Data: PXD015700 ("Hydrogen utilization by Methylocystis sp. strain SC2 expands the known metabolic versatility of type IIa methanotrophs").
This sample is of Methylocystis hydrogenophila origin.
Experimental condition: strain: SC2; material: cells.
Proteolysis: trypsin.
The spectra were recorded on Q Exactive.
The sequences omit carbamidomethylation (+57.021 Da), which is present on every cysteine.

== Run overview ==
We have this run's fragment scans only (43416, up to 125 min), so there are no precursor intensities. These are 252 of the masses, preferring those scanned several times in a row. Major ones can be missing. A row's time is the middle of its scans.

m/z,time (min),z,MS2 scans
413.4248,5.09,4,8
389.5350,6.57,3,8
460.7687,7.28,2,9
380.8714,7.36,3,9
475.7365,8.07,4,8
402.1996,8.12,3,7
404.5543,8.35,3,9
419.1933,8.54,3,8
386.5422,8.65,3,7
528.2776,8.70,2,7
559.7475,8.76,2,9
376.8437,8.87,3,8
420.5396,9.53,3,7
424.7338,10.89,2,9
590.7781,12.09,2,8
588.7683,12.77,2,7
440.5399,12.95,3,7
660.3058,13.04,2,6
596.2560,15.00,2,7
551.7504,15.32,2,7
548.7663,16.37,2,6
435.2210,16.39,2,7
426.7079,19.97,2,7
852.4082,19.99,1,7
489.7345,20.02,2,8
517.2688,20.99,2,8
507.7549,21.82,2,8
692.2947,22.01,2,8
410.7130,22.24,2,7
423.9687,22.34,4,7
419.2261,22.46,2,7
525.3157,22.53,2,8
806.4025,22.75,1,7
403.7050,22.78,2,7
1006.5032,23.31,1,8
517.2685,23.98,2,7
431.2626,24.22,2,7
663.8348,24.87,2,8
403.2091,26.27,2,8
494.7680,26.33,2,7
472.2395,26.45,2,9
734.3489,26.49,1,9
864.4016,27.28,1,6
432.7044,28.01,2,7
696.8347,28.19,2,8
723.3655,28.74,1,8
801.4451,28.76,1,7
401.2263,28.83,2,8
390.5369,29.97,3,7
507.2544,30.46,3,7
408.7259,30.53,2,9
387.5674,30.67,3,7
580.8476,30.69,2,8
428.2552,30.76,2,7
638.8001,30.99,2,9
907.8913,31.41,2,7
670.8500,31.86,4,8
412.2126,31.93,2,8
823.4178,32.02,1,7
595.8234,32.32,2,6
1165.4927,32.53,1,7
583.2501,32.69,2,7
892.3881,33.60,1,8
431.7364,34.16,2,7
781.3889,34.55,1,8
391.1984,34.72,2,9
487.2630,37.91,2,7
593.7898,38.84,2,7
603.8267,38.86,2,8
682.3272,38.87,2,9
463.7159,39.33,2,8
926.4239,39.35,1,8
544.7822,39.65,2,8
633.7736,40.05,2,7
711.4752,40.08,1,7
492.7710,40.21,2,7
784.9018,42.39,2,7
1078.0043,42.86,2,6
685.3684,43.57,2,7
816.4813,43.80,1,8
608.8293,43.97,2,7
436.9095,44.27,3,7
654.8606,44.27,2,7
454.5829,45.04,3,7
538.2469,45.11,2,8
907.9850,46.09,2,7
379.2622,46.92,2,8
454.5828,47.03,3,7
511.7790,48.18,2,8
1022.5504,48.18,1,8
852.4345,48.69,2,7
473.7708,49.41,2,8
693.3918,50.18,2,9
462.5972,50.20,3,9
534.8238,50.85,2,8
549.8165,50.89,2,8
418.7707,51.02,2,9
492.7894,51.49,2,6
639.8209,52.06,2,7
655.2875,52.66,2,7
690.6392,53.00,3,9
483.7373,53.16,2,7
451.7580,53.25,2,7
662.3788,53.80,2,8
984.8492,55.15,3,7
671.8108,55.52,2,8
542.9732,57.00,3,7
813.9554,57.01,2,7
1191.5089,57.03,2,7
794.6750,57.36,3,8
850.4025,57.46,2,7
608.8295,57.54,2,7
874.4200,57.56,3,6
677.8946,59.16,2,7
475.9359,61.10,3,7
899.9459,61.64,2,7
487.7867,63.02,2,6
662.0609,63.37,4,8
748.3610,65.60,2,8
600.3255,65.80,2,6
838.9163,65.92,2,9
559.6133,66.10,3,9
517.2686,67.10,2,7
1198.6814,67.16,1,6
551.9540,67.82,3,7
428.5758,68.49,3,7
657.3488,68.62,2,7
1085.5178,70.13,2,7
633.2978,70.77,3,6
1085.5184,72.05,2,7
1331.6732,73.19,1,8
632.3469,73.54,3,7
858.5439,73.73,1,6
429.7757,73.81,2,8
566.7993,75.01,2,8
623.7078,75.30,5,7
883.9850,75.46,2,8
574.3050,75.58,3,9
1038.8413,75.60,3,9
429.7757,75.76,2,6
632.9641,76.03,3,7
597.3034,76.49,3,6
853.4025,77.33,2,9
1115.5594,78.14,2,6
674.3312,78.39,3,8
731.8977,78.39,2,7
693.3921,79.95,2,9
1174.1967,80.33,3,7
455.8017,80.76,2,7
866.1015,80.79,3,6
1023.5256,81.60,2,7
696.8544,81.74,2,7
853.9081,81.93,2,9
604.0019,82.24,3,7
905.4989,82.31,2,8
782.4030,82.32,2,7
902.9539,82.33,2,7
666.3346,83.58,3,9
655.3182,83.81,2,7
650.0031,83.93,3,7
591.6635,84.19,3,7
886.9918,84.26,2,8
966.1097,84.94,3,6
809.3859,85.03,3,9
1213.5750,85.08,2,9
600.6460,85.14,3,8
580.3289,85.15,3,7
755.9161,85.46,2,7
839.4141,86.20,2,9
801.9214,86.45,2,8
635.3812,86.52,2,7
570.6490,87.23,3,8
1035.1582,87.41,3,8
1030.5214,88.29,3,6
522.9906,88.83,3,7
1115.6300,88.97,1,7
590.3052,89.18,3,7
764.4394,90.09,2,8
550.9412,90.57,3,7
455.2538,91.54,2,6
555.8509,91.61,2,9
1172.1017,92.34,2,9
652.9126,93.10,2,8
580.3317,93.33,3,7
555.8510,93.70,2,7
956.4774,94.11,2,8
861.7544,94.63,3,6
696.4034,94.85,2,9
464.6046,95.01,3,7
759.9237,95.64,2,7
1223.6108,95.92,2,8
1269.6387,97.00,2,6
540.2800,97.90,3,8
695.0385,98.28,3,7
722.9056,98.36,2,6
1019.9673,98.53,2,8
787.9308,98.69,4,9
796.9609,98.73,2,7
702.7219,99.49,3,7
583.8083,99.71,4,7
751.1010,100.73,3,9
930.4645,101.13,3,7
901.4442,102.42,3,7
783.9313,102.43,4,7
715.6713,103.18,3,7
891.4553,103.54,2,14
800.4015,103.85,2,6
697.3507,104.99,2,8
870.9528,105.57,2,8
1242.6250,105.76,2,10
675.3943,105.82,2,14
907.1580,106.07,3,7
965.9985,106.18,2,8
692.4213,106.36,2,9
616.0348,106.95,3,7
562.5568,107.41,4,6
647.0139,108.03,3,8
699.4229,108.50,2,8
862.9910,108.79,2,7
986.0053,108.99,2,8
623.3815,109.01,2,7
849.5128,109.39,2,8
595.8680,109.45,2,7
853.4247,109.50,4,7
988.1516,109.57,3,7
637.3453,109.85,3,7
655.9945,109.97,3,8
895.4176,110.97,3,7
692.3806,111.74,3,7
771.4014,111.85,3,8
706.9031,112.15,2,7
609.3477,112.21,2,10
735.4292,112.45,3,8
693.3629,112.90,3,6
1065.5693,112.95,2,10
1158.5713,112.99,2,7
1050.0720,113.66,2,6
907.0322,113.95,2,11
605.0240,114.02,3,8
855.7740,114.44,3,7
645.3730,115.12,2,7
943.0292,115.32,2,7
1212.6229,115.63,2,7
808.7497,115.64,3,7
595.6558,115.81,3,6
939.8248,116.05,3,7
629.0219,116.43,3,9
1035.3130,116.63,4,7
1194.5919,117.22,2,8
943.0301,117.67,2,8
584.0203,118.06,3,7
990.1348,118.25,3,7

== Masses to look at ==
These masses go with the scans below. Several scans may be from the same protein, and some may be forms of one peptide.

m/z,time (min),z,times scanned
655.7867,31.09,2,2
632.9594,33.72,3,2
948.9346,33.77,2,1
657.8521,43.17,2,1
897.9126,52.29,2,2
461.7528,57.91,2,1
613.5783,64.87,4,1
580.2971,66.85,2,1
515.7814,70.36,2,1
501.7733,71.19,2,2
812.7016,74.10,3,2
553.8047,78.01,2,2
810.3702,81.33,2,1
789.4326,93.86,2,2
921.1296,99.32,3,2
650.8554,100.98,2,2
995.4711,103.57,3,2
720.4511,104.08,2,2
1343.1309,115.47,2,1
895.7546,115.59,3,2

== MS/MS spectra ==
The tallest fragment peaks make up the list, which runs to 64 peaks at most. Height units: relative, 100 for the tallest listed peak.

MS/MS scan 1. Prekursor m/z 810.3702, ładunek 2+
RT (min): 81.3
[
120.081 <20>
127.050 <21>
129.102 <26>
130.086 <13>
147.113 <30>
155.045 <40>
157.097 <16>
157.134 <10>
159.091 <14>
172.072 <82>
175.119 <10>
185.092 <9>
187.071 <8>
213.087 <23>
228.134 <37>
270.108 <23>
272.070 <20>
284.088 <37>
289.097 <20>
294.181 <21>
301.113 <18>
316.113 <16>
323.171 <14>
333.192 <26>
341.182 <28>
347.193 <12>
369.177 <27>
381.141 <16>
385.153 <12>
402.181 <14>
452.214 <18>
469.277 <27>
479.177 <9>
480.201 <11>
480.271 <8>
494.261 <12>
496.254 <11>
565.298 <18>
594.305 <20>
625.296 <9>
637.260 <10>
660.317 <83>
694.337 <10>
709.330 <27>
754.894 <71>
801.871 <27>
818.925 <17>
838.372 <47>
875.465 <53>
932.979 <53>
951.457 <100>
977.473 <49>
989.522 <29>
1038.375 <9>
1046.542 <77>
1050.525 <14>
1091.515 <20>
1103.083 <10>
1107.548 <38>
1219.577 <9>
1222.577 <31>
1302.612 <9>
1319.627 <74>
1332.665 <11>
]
Peak labels:
ion	m/z
imm. F	120.081
y1-H2O	129.102
y1-NH3	130.086
y1	147.113
b2-NH3	155.045
internal GV	157.097
imm. W	159.091
b2	172.072
internal PD-CO	185.092
internal PD	213.087
internal PDG	270.108
b3-NH3	284.088
y2	294.181
b3	301.113
internal PDGV	369.177
b4-NH3	381.141
y4	594.305
y11²⁺	660.317
y5	709.330
y6	838.372
y7	951.457
y8	1050.525
y9	1107.548
y10	1222.577
y11-NH3	1302.612
y11	1319.627
What it could be:
#1 GNEPDGVLEDNWFK (confidence 99%)
From: Methanethiol oxidase (F7D13_07160, A0ABX6ELE4, Methylocystis rosea)
Another precursor seems to contribute: QCLQNPWEAFAEK [z=2] - b2 289.097, y3 347.193, b3 402.181, y4 494.261, y5 565.298, y6 694.337, y8 977.473, y9 1091.515, y10 1219.577, y11 1332.665

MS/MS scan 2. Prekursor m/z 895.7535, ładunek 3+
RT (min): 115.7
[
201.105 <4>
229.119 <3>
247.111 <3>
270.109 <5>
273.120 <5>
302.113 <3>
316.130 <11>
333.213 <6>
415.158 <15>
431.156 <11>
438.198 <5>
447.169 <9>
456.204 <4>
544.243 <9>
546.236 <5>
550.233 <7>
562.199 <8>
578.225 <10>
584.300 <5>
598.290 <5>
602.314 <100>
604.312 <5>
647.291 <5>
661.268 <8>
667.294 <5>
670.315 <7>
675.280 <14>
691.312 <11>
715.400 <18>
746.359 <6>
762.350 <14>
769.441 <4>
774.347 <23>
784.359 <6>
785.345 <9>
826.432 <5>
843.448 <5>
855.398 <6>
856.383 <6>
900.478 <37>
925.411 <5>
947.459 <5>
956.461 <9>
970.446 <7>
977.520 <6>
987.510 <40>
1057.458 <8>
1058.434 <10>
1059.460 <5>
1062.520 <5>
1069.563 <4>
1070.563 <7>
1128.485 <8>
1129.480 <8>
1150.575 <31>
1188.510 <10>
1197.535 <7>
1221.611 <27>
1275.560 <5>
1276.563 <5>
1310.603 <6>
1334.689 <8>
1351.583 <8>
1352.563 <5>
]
Peak labels:
ion	m/z
b2	229.119
internal PGD	270.109
internal SGQ	273.120
internal DW	302.113
internal WE	316.130
y3	333.213
internal DWE	431.156
internal WEM	447.169
b4	544.243
internal WEMV	546.236
internal DWEM	562.199
internal PMGEY	578.225
y6-H2O	584.300
y6	602.314
a5	647.291
b5	675.280
internal PMGEYL	691.312
y7	715.400
a6	746.359
b6	774.347
y8-NH3	826.432
y8	843.448
y9	900.478
y18-H2O²⁺	947.459
y18²⁺	956.461
y10	987.510
b9	1059.460
y20-H2O²⁺	1062.520
y11	1150.575
b10	1188.510
y12	1221.611
y13	1334.689
b11	1351.583
What it could be:
#1 LDWEMVPMGEYLAYSGQLPGDSVK (confidence 99%)
From: Methanethiol oxidase (F7D13_07160, A0ABX6ELE4, Methylocystis rosea)

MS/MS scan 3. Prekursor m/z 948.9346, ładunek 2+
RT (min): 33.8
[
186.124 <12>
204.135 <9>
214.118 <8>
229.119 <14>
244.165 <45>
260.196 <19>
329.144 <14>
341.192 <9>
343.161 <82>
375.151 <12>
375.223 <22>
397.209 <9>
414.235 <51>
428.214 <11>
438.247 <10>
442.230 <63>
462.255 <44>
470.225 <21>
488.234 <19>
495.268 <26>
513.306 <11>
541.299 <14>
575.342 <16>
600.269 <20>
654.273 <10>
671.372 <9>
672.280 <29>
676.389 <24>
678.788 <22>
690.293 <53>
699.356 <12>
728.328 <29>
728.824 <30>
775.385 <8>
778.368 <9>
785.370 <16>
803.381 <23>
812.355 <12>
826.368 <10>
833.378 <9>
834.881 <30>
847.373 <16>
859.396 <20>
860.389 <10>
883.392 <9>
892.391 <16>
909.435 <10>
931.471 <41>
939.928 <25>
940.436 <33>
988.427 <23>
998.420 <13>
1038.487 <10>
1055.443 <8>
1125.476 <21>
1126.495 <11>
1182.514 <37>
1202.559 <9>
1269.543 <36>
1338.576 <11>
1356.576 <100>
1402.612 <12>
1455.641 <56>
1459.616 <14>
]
Peak labels:
ion	m/z
y2-H2O	186.124
y2	204.135
internal NV	214.118
b2	229.119
internal DNV	329.144
y3	341.192
b3	343.161
a4	414.235
internal DNVV	428.214
y4	438.247
b4	442.230
y5	495.268
a5	513.306
b5	541.299
y13²⁺	678.788
y7	699.356
y14²⁺	728.328
y14²⁺ iso1	728.824
y16-NH3²⁺	826.368
y16²⁺	834.881
b16²⁺	847.373
y8	859.396
y17-H2O²⁺	883.392
y17²⁺	892.391
b9	909.435
p-H2O²⁺	939.928
p-NH3²⁺	940.436
y9	988.427
b10	1038.487
y10	1125.476
y11	1182.514
y12	1269.543
y13-H2O	1338.576
y13	1356.576
b13	1402.612
y14	1455.641
b14	1459.616
What it could be:
#1 LDNVVSSGHECGFGPHGK (confidence 99%)
From: Methanethiol oxidase (F7D13_07160, A0ABX6ELE4, Methylocystis rosea)

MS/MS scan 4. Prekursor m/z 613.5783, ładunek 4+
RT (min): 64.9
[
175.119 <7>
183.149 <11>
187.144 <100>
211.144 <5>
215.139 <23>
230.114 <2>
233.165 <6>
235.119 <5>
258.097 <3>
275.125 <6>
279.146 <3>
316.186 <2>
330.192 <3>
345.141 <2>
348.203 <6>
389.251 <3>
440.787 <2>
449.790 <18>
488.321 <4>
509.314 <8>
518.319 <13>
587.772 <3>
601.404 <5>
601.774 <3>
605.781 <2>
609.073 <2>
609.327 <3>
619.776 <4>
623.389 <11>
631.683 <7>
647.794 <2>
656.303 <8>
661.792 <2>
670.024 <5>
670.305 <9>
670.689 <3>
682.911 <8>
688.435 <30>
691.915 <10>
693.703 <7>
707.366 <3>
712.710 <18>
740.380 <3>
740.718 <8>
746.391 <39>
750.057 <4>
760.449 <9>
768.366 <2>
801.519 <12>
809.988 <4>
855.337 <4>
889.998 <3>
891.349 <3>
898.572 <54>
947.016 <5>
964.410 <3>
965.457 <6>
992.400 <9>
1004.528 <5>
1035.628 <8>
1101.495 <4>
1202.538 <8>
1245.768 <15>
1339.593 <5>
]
Peak labels:
ion	m/z
y1	175.119
internal PI-CO	183.149
a2	187.144
internal PI	211.144
b2	215.139
internal TGA	230.114
internal HP	235.119
internal HH	275.125
b3	316.186
internal TGAD	345.141
internal HPI	348.203
y3	389.251
y8-H2O²⁺	440.787
y8²⁺	449.790
y4	488.321
y9-H2O²⁺	509.314
y9²⁺	518.319
y5	601.404
p-H2O⁴⁺	609.073
p-NH3⁴⁺	609.327
y11²⁺	623.389
y16³⁺	631.683
y17³⁺	670.024
y12-H2O²⁺	682.911
y6	688.435
y12²⁺	691.915
y18³⁺	693.703
y19³⁺	712.710
y20³⁺	746.391
y13²⁺	760.449
b14-H2O²⁺	768.366
y7	801.519
y14²⁺	809.988
y15²⁺	889.998
y8	898.572
y16²⁺	947.016
y17²⁺	1004.528
y9	1035.628
y11	1245.768
What it could be:
#1 TLTGADNCVHHPIHPLSLVTLR (confidence 99%)
From: Methanethiol oxidase (F7D13_07160, A0ABX6ELE4, Methylocystis rosea)

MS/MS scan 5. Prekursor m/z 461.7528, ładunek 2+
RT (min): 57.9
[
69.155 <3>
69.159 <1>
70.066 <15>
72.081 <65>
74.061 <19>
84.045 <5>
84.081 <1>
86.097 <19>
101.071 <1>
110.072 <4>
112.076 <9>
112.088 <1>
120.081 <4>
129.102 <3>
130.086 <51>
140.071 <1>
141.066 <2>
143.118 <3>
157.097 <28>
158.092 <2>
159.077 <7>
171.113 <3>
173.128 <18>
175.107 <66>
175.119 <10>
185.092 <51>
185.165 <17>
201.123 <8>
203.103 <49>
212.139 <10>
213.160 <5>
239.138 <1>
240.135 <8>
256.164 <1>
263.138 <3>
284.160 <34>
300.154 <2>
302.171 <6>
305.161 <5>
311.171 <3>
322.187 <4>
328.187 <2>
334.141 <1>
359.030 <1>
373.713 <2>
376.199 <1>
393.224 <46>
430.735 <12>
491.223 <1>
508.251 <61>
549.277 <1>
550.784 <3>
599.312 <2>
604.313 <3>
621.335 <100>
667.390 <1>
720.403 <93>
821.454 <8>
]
Peak labels:
ion	m/z
imm. V	72.081
a1	74.061
imm. L/I	86.097
imm. R-NH3	112.088
imm. F	120.081
y1-NH3	158.092
internal TV-CO	173.128
a2	175.107
y1	175.119
b2-H2O	185.092
internal VI-CO	185.165
internal TV	201.123
b2	203.103
internal VI	213.160
b3-H2O	284.160
internal IDA	300.154
b3	302.171
y2-NH3	305.161
y5²⁺	311.171
y2	322.187
internal VID	328.187
internal DAF	334.141
y3-NH3	376.199
y3	393.224
y4-NH3	491.223
y4	508.251
y5-NH3	604.313
y5	621.335
y6	720.403
y7	821.454
What it could be:
#1 TTVIDAFR (confidence 99%)
From: Methanethiol oxidase (F7D13_07160, A0ABX6ELE4, Methylocystis rosea)

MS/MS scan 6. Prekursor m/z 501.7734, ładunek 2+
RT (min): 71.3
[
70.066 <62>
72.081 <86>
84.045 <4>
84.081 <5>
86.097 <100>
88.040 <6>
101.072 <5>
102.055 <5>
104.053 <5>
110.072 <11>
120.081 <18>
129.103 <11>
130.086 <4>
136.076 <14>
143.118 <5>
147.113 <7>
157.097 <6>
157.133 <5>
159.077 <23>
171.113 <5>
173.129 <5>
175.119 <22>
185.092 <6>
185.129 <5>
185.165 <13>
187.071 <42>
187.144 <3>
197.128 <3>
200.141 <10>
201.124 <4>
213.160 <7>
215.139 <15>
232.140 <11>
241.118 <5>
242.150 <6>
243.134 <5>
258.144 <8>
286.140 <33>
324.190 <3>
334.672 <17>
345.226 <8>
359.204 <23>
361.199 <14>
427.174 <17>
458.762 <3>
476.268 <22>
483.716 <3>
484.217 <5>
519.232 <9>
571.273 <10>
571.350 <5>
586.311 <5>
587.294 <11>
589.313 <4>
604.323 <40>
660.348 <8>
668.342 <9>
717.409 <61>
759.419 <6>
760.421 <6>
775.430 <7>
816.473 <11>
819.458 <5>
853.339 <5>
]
Peak labels:
ion	m/z
imm. V	72.081
imm. Q-NH3	84.045
imm. L/I	86.097
a1	88.040
imm. Q	101.072
imm. M	104.053
internal AV-CO	143.118
a2	159.077
internal AV	171.113
y1	175.119
internal VL-CO	185.165
b2	187.071
internal VL	213.160
y2	232.140
internal LQ	242.150
a3	258.144
b3	286.140
y3	345.226
y6²⁺	359.204
y4	476.268
y5-NH3	587.294
y5	604.323
y6	717.409
y7	816.473
What it could be:
#1 DAVLQMLGR (confidence 99%)
From: prephenate dehydrogenase (EHO51_09315, A0A3G8M4N3, Methylocystis rosea)

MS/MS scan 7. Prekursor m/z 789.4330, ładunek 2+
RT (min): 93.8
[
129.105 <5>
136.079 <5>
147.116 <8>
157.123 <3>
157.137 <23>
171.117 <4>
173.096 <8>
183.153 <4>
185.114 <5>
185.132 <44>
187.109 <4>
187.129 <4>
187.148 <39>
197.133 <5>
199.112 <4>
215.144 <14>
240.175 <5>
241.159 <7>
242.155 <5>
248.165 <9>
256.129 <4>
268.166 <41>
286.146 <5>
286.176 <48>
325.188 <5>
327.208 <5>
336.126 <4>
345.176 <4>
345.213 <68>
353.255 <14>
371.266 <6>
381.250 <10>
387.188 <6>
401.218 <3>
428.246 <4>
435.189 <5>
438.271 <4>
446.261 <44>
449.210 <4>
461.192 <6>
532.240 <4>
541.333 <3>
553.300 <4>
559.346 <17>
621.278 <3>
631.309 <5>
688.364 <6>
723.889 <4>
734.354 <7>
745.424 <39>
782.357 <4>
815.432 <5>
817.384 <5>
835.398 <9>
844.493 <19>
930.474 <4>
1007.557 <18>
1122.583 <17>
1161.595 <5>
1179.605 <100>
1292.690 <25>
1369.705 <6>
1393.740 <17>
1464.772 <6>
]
Peak labels:
ion	m/z
b3-H2O	268.166
b3	286.176
y3	345.213
b4-H2O	381.250
internal TLGD	387.188
internal WLT	401.218
y4-H2O	428.246
internal GDYV	435.189
b5-H2O	438.271
y4	446.261
y5-H2O	541.333
b6-H2O	553.300
y5	559.346
y12-H2O²⁺	688.364
y13-H2O²⁺	723.889
y6	745.424
b8-H2O	815.432
y7	844.493
y8	1007.557
y9	1122.583
y10-H2O	1161.595
y10	1179.605
y11	1292.690
y12	1393.740
y13	1464.772
What it could be:
#1 LATLGDYVWLTPTK (confidence 99%)
From: a variant or close relative of Methanethiol oxidase (F7D13_07160, A0ABX6ELE4, Methylocystis rosea)

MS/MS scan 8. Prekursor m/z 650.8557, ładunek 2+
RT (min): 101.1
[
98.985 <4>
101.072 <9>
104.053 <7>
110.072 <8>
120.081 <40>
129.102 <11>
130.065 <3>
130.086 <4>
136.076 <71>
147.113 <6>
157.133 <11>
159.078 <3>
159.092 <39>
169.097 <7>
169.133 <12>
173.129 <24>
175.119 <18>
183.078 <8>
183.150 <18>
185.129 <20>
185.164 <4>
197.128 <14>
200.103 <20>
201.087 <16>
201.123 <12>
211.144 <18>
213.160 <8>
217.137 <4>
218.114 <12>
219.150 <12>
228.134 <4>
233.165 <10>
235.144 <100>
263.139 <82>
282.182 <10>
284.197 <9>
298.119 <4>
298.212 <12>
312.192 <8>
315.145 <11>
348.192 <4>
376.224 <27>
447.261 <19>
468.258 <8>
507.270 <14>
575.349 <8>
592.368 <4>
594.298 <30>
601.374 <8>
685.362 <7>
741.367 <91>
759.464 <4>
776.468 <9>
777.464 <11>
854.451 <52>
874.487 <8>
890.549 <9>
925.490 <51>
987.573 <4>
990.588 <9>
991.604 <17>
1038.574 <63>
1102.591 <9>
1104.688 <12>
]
Peak labels:
ion	m/z
imm. Q	101.072
imm. F	120.081
imm. Y	136.076
internal LA-CO	157.133
y1	175.119
internal LA	185.129
internal VL-CO	185.164
internal VL	213.160
a2	235.144
b2	263.139
internal VLA	284.197
internal LAI	298.212
internal IFS	348.192
b3	376.224
b4	447.261
y4	507.270
y5	594.298
y6	741.367
y7	854.451
y8	925.490
y9	1038.574
What it could be:
#1 YVLAIFSGFQR (confidence 99%)
From: Methanethiol oxidase (F7D13_07160, A0ABX6ELE4, Methylocystis rosea)

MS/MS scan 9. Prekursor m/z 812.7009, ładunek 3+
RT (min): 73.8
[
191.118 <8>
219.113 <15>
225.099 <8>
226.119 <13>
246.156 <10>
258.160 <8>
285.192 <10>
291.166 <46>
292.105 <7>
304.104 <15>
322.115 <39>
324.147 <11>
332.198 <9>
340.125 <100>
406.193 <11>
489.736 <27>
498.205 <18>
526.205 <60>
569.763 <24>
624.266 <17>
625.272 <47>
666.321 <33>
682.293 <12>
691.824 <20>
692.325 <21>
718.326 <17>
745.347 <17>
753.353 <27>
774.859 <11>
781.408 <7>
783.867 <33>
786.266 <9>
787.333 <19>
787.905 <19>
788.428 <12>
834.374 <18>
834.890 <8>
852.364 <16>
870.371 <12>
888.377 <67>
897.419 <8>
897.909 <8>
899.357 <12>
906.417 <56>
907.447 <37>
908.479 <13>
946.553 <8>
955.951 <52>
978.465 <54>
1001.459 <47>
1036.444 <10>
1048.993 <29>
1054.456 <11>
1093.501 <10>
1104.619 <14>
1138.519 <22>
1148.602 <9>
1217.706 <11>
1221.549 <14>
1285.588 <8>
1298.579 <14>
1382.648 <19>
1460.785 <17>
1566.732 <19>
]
Peak labels:
ion	m/z
internal SH	225.099
y3	291.166
b3-H2O	322.115
internal HW	324.147
b3	340.125
y4	406.193
a4	498.205
b4	526.205
y10²⁺	569.763
y6	624.266
b5	625.272
b6	682.293
y12²⁺	691.824
y12²⁺ iso1	692.325
b13²⁺	718.326
y20³⁺	745.347
b14²⁺	774.859
y14²⁺	783.867
y7	787.333
b8-H2O	852.364
b8	870.371
y8	888.377
y17-H2O²⁺	897.419
b16-H2O²⁺	897.909
y17²⁺	906.417
y18²⁺	955.951
y9	1001.459
b10-H2O	1036.444
y19²⁺	1048.993
b10	1054.456
y10	1138.519
y11	1285.588
b12	1298.579
y12	1382.648
y14	1566.732
What it could be:
#1 DSHWVGSTPSPFHITYSMDGSK (confidence 99%)
From: Methanethiol oxidase (F7D13_07160, A0ABX6ELE4, Methylocystis rosea)

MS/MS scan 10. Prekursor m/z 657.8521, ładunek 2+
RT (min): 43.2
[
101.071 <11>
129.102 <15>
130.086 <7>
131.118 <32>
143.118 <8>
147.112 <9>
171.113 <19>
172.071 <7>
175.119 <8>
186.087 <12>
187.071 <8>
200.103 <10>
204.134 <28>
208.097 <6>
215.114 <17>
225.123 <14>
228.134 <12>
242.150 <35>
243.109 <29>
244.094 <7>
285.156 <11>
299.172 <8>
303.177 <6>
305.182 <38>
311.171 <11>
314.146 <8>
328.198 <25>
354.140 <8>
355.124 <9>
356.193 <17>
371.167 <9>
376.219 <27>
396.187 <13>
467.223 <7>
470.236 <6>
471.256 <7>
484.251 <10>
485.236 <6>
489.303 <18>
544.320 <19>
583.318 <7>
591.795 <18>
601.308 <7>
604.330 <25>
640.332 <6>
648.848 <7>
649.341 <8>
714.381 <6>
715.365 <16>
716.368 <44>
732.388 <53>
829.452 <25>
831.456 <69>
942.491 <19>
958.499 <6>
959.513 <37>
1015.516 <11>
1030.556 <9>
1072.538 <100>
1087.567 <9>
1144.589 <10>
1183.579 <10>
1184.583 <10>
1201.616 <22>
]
Peak labels:
ion	m/z
imm. Q	101.071
y1-H2O	129.102
y1-NH3	130.086
a2	143.118
y1	147.112
b2	171.113
internal GGG	172.071
internal GGA	186.087
internal AQ	200.103
y2	204.134
b3	228.134
internal GGGA	243.109
internal QD	244.094
b4	285.156
internal AQV	299.172
y3	305.182
internal GGAQ	314.146
a5	328.198
b5	356.193
y4	376.219
b6-NH3	467.223
y9-H2O²⁺	471.256
b6	484.251
y5	489.303
b7	583.318
y13²⁺	601.308
y6	604.330
p-H2O²⁺	648.848
p-NH3²⁺	649.341
y7-H2O	714.381
y7-NH3	715.365
y7	732.388
y8	831.456
y9-NH3	942.491
y9	959.513
y10	1030.556
y11	1087.567
y12	1144.589
y13-NH3	1184.583
y13	1201.616
What it could be:
#1 LGGGAQVQDLATGK (confidence 99%)
From: Methanethiol oxidase (F7D13_07160, A0ABX6ELE4, Methylocystis rosea)

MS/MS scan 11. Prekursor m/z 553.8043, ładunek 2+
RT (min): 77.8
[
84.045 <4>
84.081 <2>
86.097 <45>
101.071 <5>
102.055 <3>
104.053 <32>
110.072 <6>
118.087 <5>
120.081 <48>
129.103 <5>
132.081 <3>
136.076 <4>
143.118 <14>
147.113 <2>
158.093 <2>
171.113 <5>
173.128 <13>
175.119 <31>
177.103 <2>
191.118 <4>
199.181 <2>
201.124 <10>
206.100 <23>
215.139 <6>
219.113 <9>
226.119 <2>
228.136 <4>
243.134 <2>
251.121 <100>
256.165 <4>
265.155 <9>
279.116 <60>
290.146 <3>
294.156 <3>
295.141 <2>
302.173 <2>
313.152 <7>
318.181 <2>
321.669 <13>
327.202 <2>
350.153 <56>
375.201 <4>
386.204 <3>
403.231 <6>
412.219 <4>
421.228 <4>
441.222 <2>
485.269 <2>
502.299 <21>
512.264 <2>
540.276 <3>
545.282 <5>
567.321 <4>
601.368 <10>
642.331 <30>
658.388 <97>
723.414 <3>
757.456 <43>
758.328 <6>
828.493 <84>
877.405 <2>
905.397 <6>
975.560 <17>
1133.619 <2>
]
Peak labels:
ion	m/z
imm. L/I	86.097
imm. M	104.053
imm. F	120.081
internal AV-CO	143.118
y1-NH3	158.093
internal AV	171.113
y1	175.119
internal FA-CO	191.118
internal FA	219.113
internal AVG	228.136
a2	251.121
internal VGV	256.165
b2	279.116
y2	290.146
internal FAV	318.181
internal AVGV	327.202
b3	350.153
internal FAVG	375.201
y3-NH3	386.204
y3	403.231
y4-NH3	485.269
y4	502.299
y5	601.368
y6	658.388
y7	757.456
y8	828.493
y9	975.560
What it could be:
#1 MFAVGVVIDR (confidence 99%)
From: Methanethiol oxidase (F7D13_07160, A0ABX6ELE4, Methylocystis rosea)
Another precursor seems to contribute: GVHFAMDFLPQQNR [z=3] - b3 294.156, b4 441.222, b5 512.264, y4 545.282, y5 642.331, b7 758.328, b8 905.397

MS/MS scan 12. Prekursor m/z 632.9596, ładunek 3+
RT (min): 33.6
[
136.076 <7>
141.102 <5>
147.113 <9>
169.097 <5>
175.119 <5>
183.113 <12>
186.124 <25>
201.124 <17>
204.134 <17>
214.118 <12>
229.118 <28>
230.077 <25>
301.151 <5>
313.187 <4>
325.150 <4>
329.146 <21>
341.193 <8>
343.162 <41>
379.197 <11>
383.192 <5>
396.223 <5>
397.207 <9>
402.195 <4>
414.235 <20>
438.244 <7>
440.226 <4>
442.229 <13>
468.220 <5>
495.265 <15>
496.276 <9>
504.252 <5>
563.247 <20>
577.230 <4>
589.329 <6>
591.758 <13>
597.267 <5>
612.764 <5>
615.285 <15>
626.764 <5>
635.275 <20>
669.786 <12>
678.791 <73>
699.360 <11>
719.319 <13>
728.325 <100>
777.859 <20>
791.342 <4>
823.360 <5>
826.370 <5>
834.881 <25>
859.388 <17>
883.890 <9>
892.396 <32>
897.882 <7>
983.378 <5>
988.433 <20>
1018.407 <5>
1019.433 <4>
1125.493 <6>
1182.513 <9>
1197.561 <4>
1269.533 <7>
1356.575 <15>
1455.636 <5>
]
Same neutral mass as scan 3, in a different charge state and at about the same time. The peaks in common include scan 3's y11, y12, y13, y13²⁺, y14, y14²⁺, y16²⁺ and y17²⁺.
Peak labels:
ion	m/z
y1	147.113
y2-H2O	186.124
a2	201.124
y2	204.134
internal NV	214.118
b2	229.118
internal DN	230.077
internal NVV	313.187
b3-H2O	325.150
internal DNV	329.146
y3	341.193
b3	343.162
a4	414.235
y4	438.244
b4	442.229
y5	495.265
y10²⁺	563.247
y11²⁺	591.758
y12-NH3²⁺	626.764
y12²⁺	635.275
y13-H2O²⁺	669.786
y13²⁺	678.791
y7	699.360
y14-H2O²⁺	719.319
y14²⁺	728.325
y15²⁺	777.859
y16-NH3²⁺	826.370
y16²⁺	834.881
y8	859.388
y17²⁺	892.396
y9	988.433
y10	1125.493
y11	1182.513
y12	1269.533
y13	1356.575
y14	1455.636
What it could be:
#1 LDNVVSSGHECGFGPHGK (confidence 99%)
From: Methanethiol oxidase (F7D13_07160, A0ABX6ELE4, Methylocystis rosea)

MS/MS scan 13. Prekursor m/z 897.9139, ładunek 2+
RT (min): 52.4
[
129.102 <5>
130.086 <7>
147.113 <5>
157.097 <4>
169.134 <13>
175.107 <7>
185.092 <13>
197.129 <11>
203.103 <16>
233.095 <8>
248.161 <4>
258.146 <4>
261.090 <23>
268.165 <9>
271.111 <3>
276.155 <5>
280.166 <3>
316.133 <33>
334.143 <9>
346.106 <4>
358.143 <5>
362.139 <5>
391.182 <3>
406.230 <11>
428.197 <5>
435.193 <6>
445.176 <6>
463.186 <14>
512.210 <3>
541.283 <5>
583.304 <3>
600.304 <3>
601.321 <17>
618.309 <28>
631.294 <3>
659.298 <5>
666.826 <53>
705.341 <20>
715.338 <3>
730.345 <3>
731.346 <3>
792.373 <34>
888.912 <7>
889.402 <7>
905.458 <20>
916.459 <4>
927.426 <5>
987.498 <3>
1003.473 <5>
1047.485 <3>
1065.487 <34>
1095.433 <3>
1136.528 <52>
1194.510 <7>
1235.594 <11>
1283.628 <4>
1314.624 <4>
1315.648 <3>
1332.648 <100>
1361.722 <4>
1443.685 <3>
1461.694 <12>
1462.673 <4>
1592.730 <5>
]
Peak labels:
ion	m/z
y1-H2O	129.102
y1-NH3	130.086
y1	147.113
internal PV-CO	169.134
a2	175.107
b2-H2O	185.092
internal PV	197.129
b2	203.103
internal TM	233.095
y2	248.161
internal ME	261.090
internal PVA	268.165
b3-H2O	316.133
b3	334.143
internal MEP	358.143
internal TME	362.139
y4	406.230
internal PVAC	428.197
a4	435.193
b4-H2O	445.176
b4	463.186
internal PVACI	541.283
y6-H2O	600.304
y6	618.309
y13²⁺	666.826
y7	705.341
b7	730.345
y14²⁺	731.346
y8	792.373
p-H2O²⁺	888.912
p-NH3²⁺	889.402
y9	905.458
y10-H2O	1047.485
y10	1065.487
y11	1136.528
y12	1235.594
y13	1332.648
y14-H2O	1443.685
y14	1461.694
y15	1592.730
What it could be:
#1 TTMEPVACISSPDGTTK (confidence 99%)
From: Methanethiol oxidase (F7D13_07160, A0ABX6ELE4, Methylocystis rosea)

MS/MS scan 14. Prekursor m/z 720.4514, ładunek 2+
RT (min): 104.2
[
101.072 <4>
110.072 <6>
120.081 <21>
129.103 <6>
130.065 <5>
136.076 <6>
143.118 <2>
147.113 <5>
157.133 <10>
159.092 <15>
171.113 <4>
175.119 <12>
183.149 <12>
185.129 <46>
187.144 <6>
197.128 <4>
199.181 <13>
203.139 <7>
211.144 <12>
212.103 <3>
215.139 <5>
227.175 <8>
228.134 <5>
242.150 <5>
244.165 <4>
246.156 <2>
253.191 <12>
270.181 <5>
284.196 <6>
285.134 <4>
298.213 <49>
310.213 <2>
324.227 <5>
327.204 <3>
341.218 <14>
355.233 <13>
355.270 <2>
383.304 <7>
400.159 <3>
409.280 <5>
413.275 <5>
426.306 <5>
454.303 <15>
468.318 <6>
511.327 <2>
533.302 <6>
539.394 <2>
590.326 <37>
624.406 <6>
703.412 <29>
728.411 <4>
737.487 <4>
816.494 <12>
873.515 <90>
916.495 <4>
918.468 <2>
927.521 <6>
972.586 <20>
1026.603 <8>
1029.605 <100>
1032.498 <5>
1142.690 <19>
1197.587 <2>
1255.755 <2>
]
Peak labels:
ion	m/z
internal IG-CO	143.118
a2	157.133
internal IG	171.113
y1	175.119
b2	185.129
internal LI-CO	199.181
internal LI	227.175
y2	246.156
internal IGV	270.181
internal LIG	284.196
b3	298.213
internal IGVG	327.204
internal GLIG	341.218
internal ALIG	355.233
b5	468.318
y5	533.302
y6	590.326
b7	624.406
y7	703.412
b8	737.487
y8	816.494
y9	873.515
y10	972.586
y11	1029.605
y12	1142.690
What it could be:
#1 LALIGVGLIGSSIAR (confidence 99%)
From: prephenate dehydrogenase (EHO51_09315, A0A3G8M4N3, Methylocystis rosea)

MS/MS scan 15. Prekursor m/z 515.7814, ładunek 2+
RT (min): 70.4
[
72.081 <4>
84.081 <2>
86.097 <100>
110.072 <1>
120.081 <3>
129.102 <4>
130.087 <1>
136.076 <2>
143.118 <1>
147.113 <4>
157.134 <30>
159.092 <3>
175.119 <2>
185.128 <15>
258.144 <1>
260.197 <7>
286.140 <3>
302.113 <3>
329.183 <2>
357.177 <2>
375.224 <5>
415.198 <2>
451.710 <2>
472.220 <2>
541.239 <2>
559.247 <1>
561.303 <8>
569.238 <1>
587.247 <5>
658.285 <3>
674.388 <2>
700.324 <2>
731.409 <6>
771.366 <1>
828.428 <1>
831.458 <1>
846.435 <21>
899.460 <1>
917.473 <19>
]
Peak labels:
ion	m/z
imm. K-NH3	84.081
imm. L/I	86.097
y1-H2O	129.102
y1-NH3	130.087
y1	147.113
a2	157.134
imm. W	159.092
b2	185.128
y2	260.197
internal DGI	286.140
internal WD	302.113
y5-NH3²⁺	329.183
b4	357.177
y3	375.224
internal IWD	415.198
internal DGIW	472.220
y4	561.303
y5	674.388
y6	731.409
b7	771.366
y7-H2O	828.428
y7	846.435
y8-H2O	899.460
y8	917.473
What it could be:
#1 IADGIWDIK (confidence 99%)
From: Methanethiol oxidase (F7D13_07160, A0ABX6ELE4, Methylocystis rosea)

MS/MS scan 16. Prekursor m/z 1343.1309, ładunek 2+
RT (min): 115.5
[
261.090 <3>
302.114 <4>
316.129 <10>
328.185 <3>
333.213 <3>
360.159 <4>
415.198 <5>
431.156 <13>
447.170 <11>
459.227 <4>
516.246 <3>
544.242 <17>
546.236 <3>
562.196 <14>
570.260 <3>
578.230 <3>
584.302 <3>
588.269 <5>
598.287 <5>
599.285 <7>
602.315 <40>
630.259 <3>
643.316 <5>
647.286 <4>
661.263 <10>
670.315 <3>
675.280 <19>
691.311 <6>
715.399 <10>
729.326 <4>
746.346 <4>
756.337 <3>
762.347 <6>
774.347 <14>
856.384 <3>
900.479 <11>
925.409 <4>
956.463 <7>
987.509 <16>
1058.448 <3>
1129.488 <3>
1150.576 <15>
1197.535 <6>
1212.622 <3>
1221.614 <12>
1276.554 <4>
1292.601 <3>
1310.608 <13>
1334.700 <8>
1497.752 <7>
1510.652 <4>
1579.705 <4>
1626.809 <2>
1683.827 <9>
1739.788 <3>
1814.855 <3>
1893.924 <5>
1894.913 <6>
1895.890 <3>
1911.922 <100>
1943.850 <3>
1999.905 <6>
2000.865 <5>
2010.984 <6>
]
The same neutral mass as scan 2, in a different charge state and at about the same time. Recurring here: scan 2's y6, y7, y9, y10, y11, y12, y13 and y18²⁺.
Peak labels:
ion	m/z
internal EM	261.090
internal DW	302.114
internal WE	316.129
y3	333.213
internal EMV	360.159
b3	415.198
internal DWE	431.156
internal WEM	447.170
a4	516.246
b4	544.242
internal WEMV	546.236
internal DWEM	562.196
internal PMGEY	578.230
y6-H2O	584.302
y6	602.315
a5	647.286
b5	675.280
internal PMGEYL	691.311
y7	715.399
b6-H2O	756.337
b6	774.347
y9	900.479
y18²⁺	956.463
y10	987.509
y11	1150.576
y12	1221.614
y13	1334.700
y14	1497.752
y15	1626.809
y16	1683.827
y17	1814.855
y18-H2O	1893.924
y18-NH3	1894.913
y18	1911.922
y19	2010.984
What it could be:
#1 LDWEMVPMGEYLAYSGQLPGDSVK (confidence 99%)
From: Methanethiol oxidase (F7D13_07160, A0ABX6ELE4, Methylocystis rosea)

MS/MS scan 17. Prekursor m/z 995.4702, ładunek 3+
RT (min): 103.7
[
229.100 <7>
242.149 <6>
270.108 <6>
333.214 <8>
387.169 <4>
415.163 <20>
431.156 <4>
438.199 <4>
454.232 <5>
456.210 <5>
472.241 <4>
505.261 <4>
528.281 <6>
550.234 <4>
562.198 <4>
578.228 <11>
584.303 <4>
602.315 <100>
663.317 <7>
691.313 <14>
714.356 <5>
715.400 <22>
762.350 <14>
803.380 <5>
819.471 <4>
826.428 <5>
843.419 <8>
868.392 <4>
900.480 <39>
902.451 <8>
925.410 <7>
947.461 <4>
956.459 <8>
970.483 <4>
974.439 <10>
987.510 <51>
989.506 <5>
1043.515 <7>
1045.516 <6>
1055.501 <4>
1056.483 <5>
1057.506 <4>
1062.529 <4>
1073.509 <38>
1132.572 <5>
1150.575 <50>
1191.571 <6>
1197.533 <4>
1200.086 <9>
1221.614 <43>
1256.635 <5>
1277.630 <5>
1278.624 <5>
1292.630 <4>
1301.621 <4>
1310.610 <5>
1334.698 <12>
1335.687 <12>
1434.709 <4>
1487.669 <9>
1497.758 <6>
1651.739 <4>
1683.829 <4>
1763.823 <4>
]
Relative to scan 16, this peptide measures about 299.14 Da heavier. Shared peaks include scan 16's y9, y10, y11, y12, y13, y14, y16 and y18²⁺. Moved by the same mass: that scan's b3 to 714.356 (b6 here), b5 to 974.439 (b8 here), b6 to 1073.509 (b9 here).
Peak labels:
ion	m/z
internal PM	229.100
internal QL	242.149
internal PGD	270.108
y3	333.214
internal PMGE	415.163
internal DWE	431.156
internal PGDSV	456.210
y5	505.261
b5	528.281
internal DWEM	562.198
internal PMGEY	578.228
y6-H2O	584.303
y6	602.315
internal PMGEYL	691.313
b6	714.356
y7	715.400
y8-NH3	826.428
y9	900.480
y18-H2O²⁺	947.461
y18²⁺	956.459
y10-NH3	970.483
b8	974.439
y10	987.510
a9	1045.516
b9-H2O	1055.501
b9-NH3	1056.483
b9	1073.509
y11-H2O	1132.572
y11	1150.575
y12	1221.614
y13	1334.698
b13	1487.669
y14	1497.758
y16	1683.829
b15	1763.823
What it could be:
#1 GNKLDWEMVPMGEYLAYSGQLPGDSVK (confidence 90%)
From: Methanethiol oxidase (F7D13_07160, A0ABX6ELE4, Methylocystis rosea)

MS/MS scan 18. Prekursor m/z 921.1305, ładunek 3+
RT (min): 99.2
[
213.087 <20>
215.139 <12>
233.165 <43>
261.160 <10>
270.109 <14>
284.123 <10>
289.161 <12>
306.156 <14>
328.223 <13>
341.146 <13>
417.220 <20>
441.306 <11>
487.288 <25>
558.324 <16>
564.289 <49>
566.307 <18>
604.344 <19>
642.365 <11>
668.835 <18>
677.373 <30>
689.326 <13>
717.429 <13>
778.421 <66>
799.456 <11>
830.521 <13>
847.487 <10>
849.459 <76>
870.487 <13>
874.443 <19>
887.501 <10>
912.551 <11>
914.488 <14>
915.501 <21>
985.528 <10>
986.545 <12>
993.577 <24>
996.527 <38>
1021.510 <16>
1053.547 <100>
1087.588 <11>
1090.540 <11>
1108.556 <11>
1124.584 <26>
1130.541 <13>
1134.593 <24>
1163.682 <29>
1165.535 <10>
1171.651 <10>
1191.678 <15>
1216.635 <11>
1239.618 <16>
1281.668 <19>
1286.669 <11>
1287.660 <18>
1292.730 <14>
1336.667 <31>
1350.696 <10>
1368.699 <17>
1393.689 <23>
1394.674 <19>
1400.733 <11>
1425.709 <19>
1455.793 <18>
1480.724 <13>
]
Peak labels:
ion	m/z
internal PD	213.087
a2	233.165
b2	261.160
internal GPD	270.109
internal PDA	284.123
y2	289.161
internal PAH	306.156
internal GPDA	341.146
y3	417.220
y4	564.289
b5	566.307
y12²⁺	668.835
y5	677.373
y6	778.421
b8	847.487
y7	849.459
y8	996.527
y9	1053.547
b22-H2O²⁺	1090.540
y10	1124.584
b11	1134.593
y11	1239.618
b12	1281.668
y12	1336.667
b13-H2O	1350.696
b13	1368.699
y13	1393.689
b14	1425.709
y14	1480.724
What it could be:
#1 FIPAHPIAGTEFSGPDAGFATLFQNR (confidence 99%)
From: prephenate dehydrogenase (EHO51_09315, A0A3G8M4N3, Methylocystis rosea)
Another precursor seems to contribute: TILLLAETAGDAIAPATAK [z=2] - b2 215.139, b3 328.223, b4 441.306, y5 487.288, y6 558.324, y10 914.488, y11 985.528

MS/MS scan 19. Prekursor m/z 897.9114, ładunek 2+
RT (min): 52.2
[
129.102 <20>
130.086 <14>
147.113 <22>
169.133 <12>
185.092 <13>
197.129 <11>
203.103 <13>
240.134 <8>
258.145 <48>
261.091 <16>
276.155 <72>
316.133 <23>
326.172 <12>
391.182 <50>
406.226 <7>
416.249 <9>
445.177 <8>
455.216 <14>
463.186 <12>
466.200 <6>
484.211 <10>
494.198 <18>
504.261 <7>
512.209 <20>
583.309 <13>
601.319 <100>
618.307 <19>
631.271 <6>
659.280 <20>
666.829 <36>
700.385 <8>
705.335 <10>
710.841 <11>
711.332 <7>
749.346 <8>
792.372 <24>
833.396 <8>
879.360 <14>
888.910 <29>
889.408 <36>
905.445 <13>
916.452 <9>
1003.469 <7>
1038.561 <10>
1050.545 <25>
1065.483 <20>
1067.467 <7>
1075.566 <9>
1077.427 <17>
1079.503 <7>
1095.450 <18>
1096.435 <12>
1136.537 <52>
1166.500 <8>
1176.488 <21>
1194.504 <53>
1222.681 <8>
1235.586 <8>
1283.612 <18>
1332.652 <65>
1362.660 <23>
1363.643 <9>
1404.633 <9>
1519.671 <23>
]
Same precursor as scan 13 and at about the same time. The peaks in common include scan 13's y7, y8, y9, y10, y11, y12, y13 and y13²⁺.
Peak labels:
ion	m/z
y1-H2O	129.102
y1-NH3	130.086
y1	147.113
b2-H2O	185.092
b2	203.103
b3-H2O	316.133
internal EPV	326.172
y4	406.226
b4-H2O	445.177
b4	463.186
y6	618.307
y13²⁺	666.829
y7	705.335
y8	792.372
p-H2O²⁺	888.910
p-NH3²⁺	889.408
y9	905.445
b9	1003.469
y10	1065.483
y11	1136.537
y12	1235.586
y13	1332.652
What it could be:
#1 TTMEPVACISSPDGTTK (confidence 99%)
From: Methanethiol oxidase (F7D13_07160, A0ABX6ELE4, Methylocystis rosea)

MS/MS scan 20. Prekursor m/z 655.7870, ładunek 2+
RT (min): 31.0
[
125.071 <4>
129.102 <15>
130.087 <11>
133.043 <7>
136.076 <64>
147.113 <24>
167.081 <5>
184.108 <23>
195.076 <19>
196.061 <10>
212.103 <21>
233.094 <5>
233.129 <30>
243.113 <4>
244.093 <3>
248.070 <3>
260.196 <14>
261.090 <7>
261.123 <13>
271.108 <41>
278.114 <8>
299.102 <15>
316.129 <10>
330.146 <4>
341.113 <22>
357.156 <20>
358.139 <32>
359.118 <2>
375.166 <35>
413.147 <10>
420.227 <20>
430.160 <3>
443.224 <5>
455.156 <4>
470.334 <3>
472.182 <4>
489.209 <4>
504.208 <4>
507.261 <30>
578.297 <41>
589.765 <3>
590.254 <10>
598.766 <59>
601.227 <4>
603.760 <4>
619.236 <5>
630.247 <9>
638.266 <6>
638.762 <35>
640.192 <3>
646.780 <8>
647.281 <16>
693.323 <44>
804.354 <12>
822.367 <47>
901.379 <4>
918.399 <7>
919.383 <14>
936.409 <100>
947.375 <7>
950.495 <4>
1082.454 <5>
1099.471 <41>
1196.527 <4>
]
Peak labels:
ion	m/z
y1-H2O	129.102
y1-NH3	130.087
imm. C(cam)	133.043
imm. Y	136.076
y1	147.113
a2	184.108
b2-NH3	195.076
b2	212.103
internal PY-CO	233.129
internal NE	244.093
internal SC	248.070
y2	260.196
internal PY	261.123
internal YN	278.114
b3-H2O	357.156
b3-NH3	358.139
internal NED	359.118
b3	375.166
y3	420.227
internal NEDA	430.160
b4-NH3	472.182
b4	489.209
internal PYNE	504.208
y4	507.261
y5	578.297
y10-H2O²⁺	589.765
y10-NH3²⁺	590.254
y10²⁺	598.766
b5-NH3	601.227
internal PYNED	619.236
p-H2O²⁺	646.780
p-NH3²⁺	647.281
y6	693.323
y7-H2O	804.354
y7	822.367
y8-H2O	918.399
y8-NH3	919.383
y8	936.409
y9-NH3	1082.454
y9	1099.471
y10	1196.527
What it could be:
#1 NPYNEDASCLK (confidence 99%)
From: Cytochrome c-L (LMG27198_46100, A0A9W6LUF6, Methylocystis echinoides)

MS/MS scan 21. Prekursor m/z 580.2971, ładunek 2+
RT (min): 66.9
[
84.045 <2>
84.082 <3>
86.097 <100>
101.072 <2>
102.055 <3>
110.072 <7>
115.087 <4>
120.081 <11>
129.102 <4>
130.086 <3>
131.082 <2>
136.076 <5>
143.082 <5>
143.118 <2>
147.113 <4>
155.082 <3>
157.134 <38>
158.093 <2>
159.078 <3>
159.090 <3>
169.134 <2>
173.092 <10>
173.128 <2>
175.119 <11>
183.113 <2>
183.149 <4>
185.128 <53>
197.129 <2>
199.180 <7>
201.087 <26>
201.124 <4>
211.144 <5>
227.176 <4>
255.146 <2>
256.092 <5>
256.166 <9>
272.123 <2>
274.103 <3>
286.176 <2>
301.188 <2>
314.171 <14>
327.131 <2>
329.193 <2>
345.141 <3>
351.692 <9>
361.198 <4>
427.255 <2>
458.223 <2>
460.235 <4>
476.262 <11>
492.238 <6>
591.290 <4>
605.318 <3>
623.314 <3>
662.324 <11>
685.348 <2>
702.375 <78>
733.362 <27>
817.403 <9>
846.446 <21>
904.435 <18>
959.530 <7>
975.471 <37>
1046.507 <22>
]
Peak labels:
ion	m/z
imm. L/I	86.097
internal AA-CO	115.087
internal AS-CO	131.082
internal AA	143.082
a2	157.134
y1-NH3	158.093
internal AS	159.078
imm. W	159.090
y1	175.119
internal PI-CO	183.149
b2	185.128
internal PI	211.144
internal ASD-H2O	256.092
b3	256.166
internal ASD	274.103
internal AASD	345.141
y5²⁺	351.692
y2	361.198
b5	458.223
y3	492.238
y4	605.318
y5-NH3	685.348
y5	702.375
y6	817.403
y7	904.435
y8	975.471
y9	1046.507
What it could be:
#1 IAASDPIMWR (confidence 99%)
From: prephenate dehydrogenase (EHO51_09315, A0A3G8M4N3, Methylocystis rosea)

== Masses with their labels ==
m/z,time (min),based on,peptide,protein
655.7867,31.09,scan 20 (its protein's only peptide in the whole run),NPYNEDASCLK,Cytochrome c-L (A0A9W6LUF6) (rests on one peptide)
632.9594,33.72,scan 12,LDNVVSSGHECGFGPHGK,Methanethiol oxidase (A0ABX6ELE4)
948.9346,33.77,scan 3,LDNVVSSGHECGFGPHGK,Methanethiol oxidase (A0ABX6ELE4)
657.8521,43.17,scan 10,LGGGAQVQDLATGK,Methanethiol oxidase (A0ABX6ELE4)
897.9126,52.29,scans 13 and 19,TTMEPVACISSPDGTTK,Methanethiol oxidase (A0ABX6ELE4)
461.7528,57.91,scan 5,TTVIDAFR,Methanethiol oxidase (A0ABX6ELE4)
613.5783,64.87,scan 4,TLTGADNCVHHPIHPLSLVTLR,Methanethiol oxidase (A0ABX6ELE4)
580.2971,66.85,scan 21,IAASDPIMWR,prephenate dehydrogenase (A0A3G8M4N3)
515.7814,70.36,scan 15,IADGIWDIK,Methanethiol oxidase (A0ABX6ELE4)
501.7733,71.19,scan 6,DAVLQMLGR,prephenate dehydrogenase (A0A3G8M4N3)
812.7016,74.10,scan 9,DSHWVGSTPSPFHITYSMDGSK,Methanethiol oxidase (A0ABX6ELE4)
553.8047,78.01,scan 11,MFAVGVVIDR,Methanethiol oxidase (A0ABX6ELE4)
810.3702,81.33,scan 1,GNEPDGVLEDNWFK,Methanethiol oxidase (A0ABX6ELE4)
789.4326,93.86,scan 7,LATLGDYVWLTPTK,a variant or close relative of Methanethiol oxidase (A0ABX6ELE4)
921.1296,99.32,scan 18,FIPAHPIAGTEFSGPDAGFATLFQNR,prephenate dehydrogenase (A0A3G8M4N3)
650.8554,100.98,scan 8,YVLAIFSGFQR,Methanethiol oxidase (A0ABX6ELE4)
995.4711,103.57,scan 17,GNKLDWEMVPMGEYLAYSGQLPGDSVK,Methanethiol oxidase (A0ABX6ELE4)
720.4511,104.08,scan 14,LALIGVGLIGSSIAR,prephenate dehydrogenase (A0A3G8M4N3)
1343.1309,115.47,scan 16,LDWEMVPMGEYLAYSGQLPGDSVK,Methanethiol oxidase (A0ABX6ELE4)
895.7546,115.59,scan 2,LDWEMVPMGEYLAYSGQLPGDSVK,Methanethiol oxidase (A0ABX6ELE4)

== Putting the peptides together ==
- Scans 1, 2, 3, 4, 5, 7, 8, 9, 10, 11, 12, 13, 15, 16, 17 and 19: 13 peptides of Methanethiol oxidase (F7D13_07160, A0ABX6ELE4, Methylocystis rosea) or of its close relatives.
- Scans 6, 14, 18 and 21: 4 peptides of prephenate dehydrogenase (EHO51_09315, A0A3G8M4N3, Methylocystis rosea). These scans cover residues 9-23, 120-145, 229-238 and 246-254 of its 307 residues.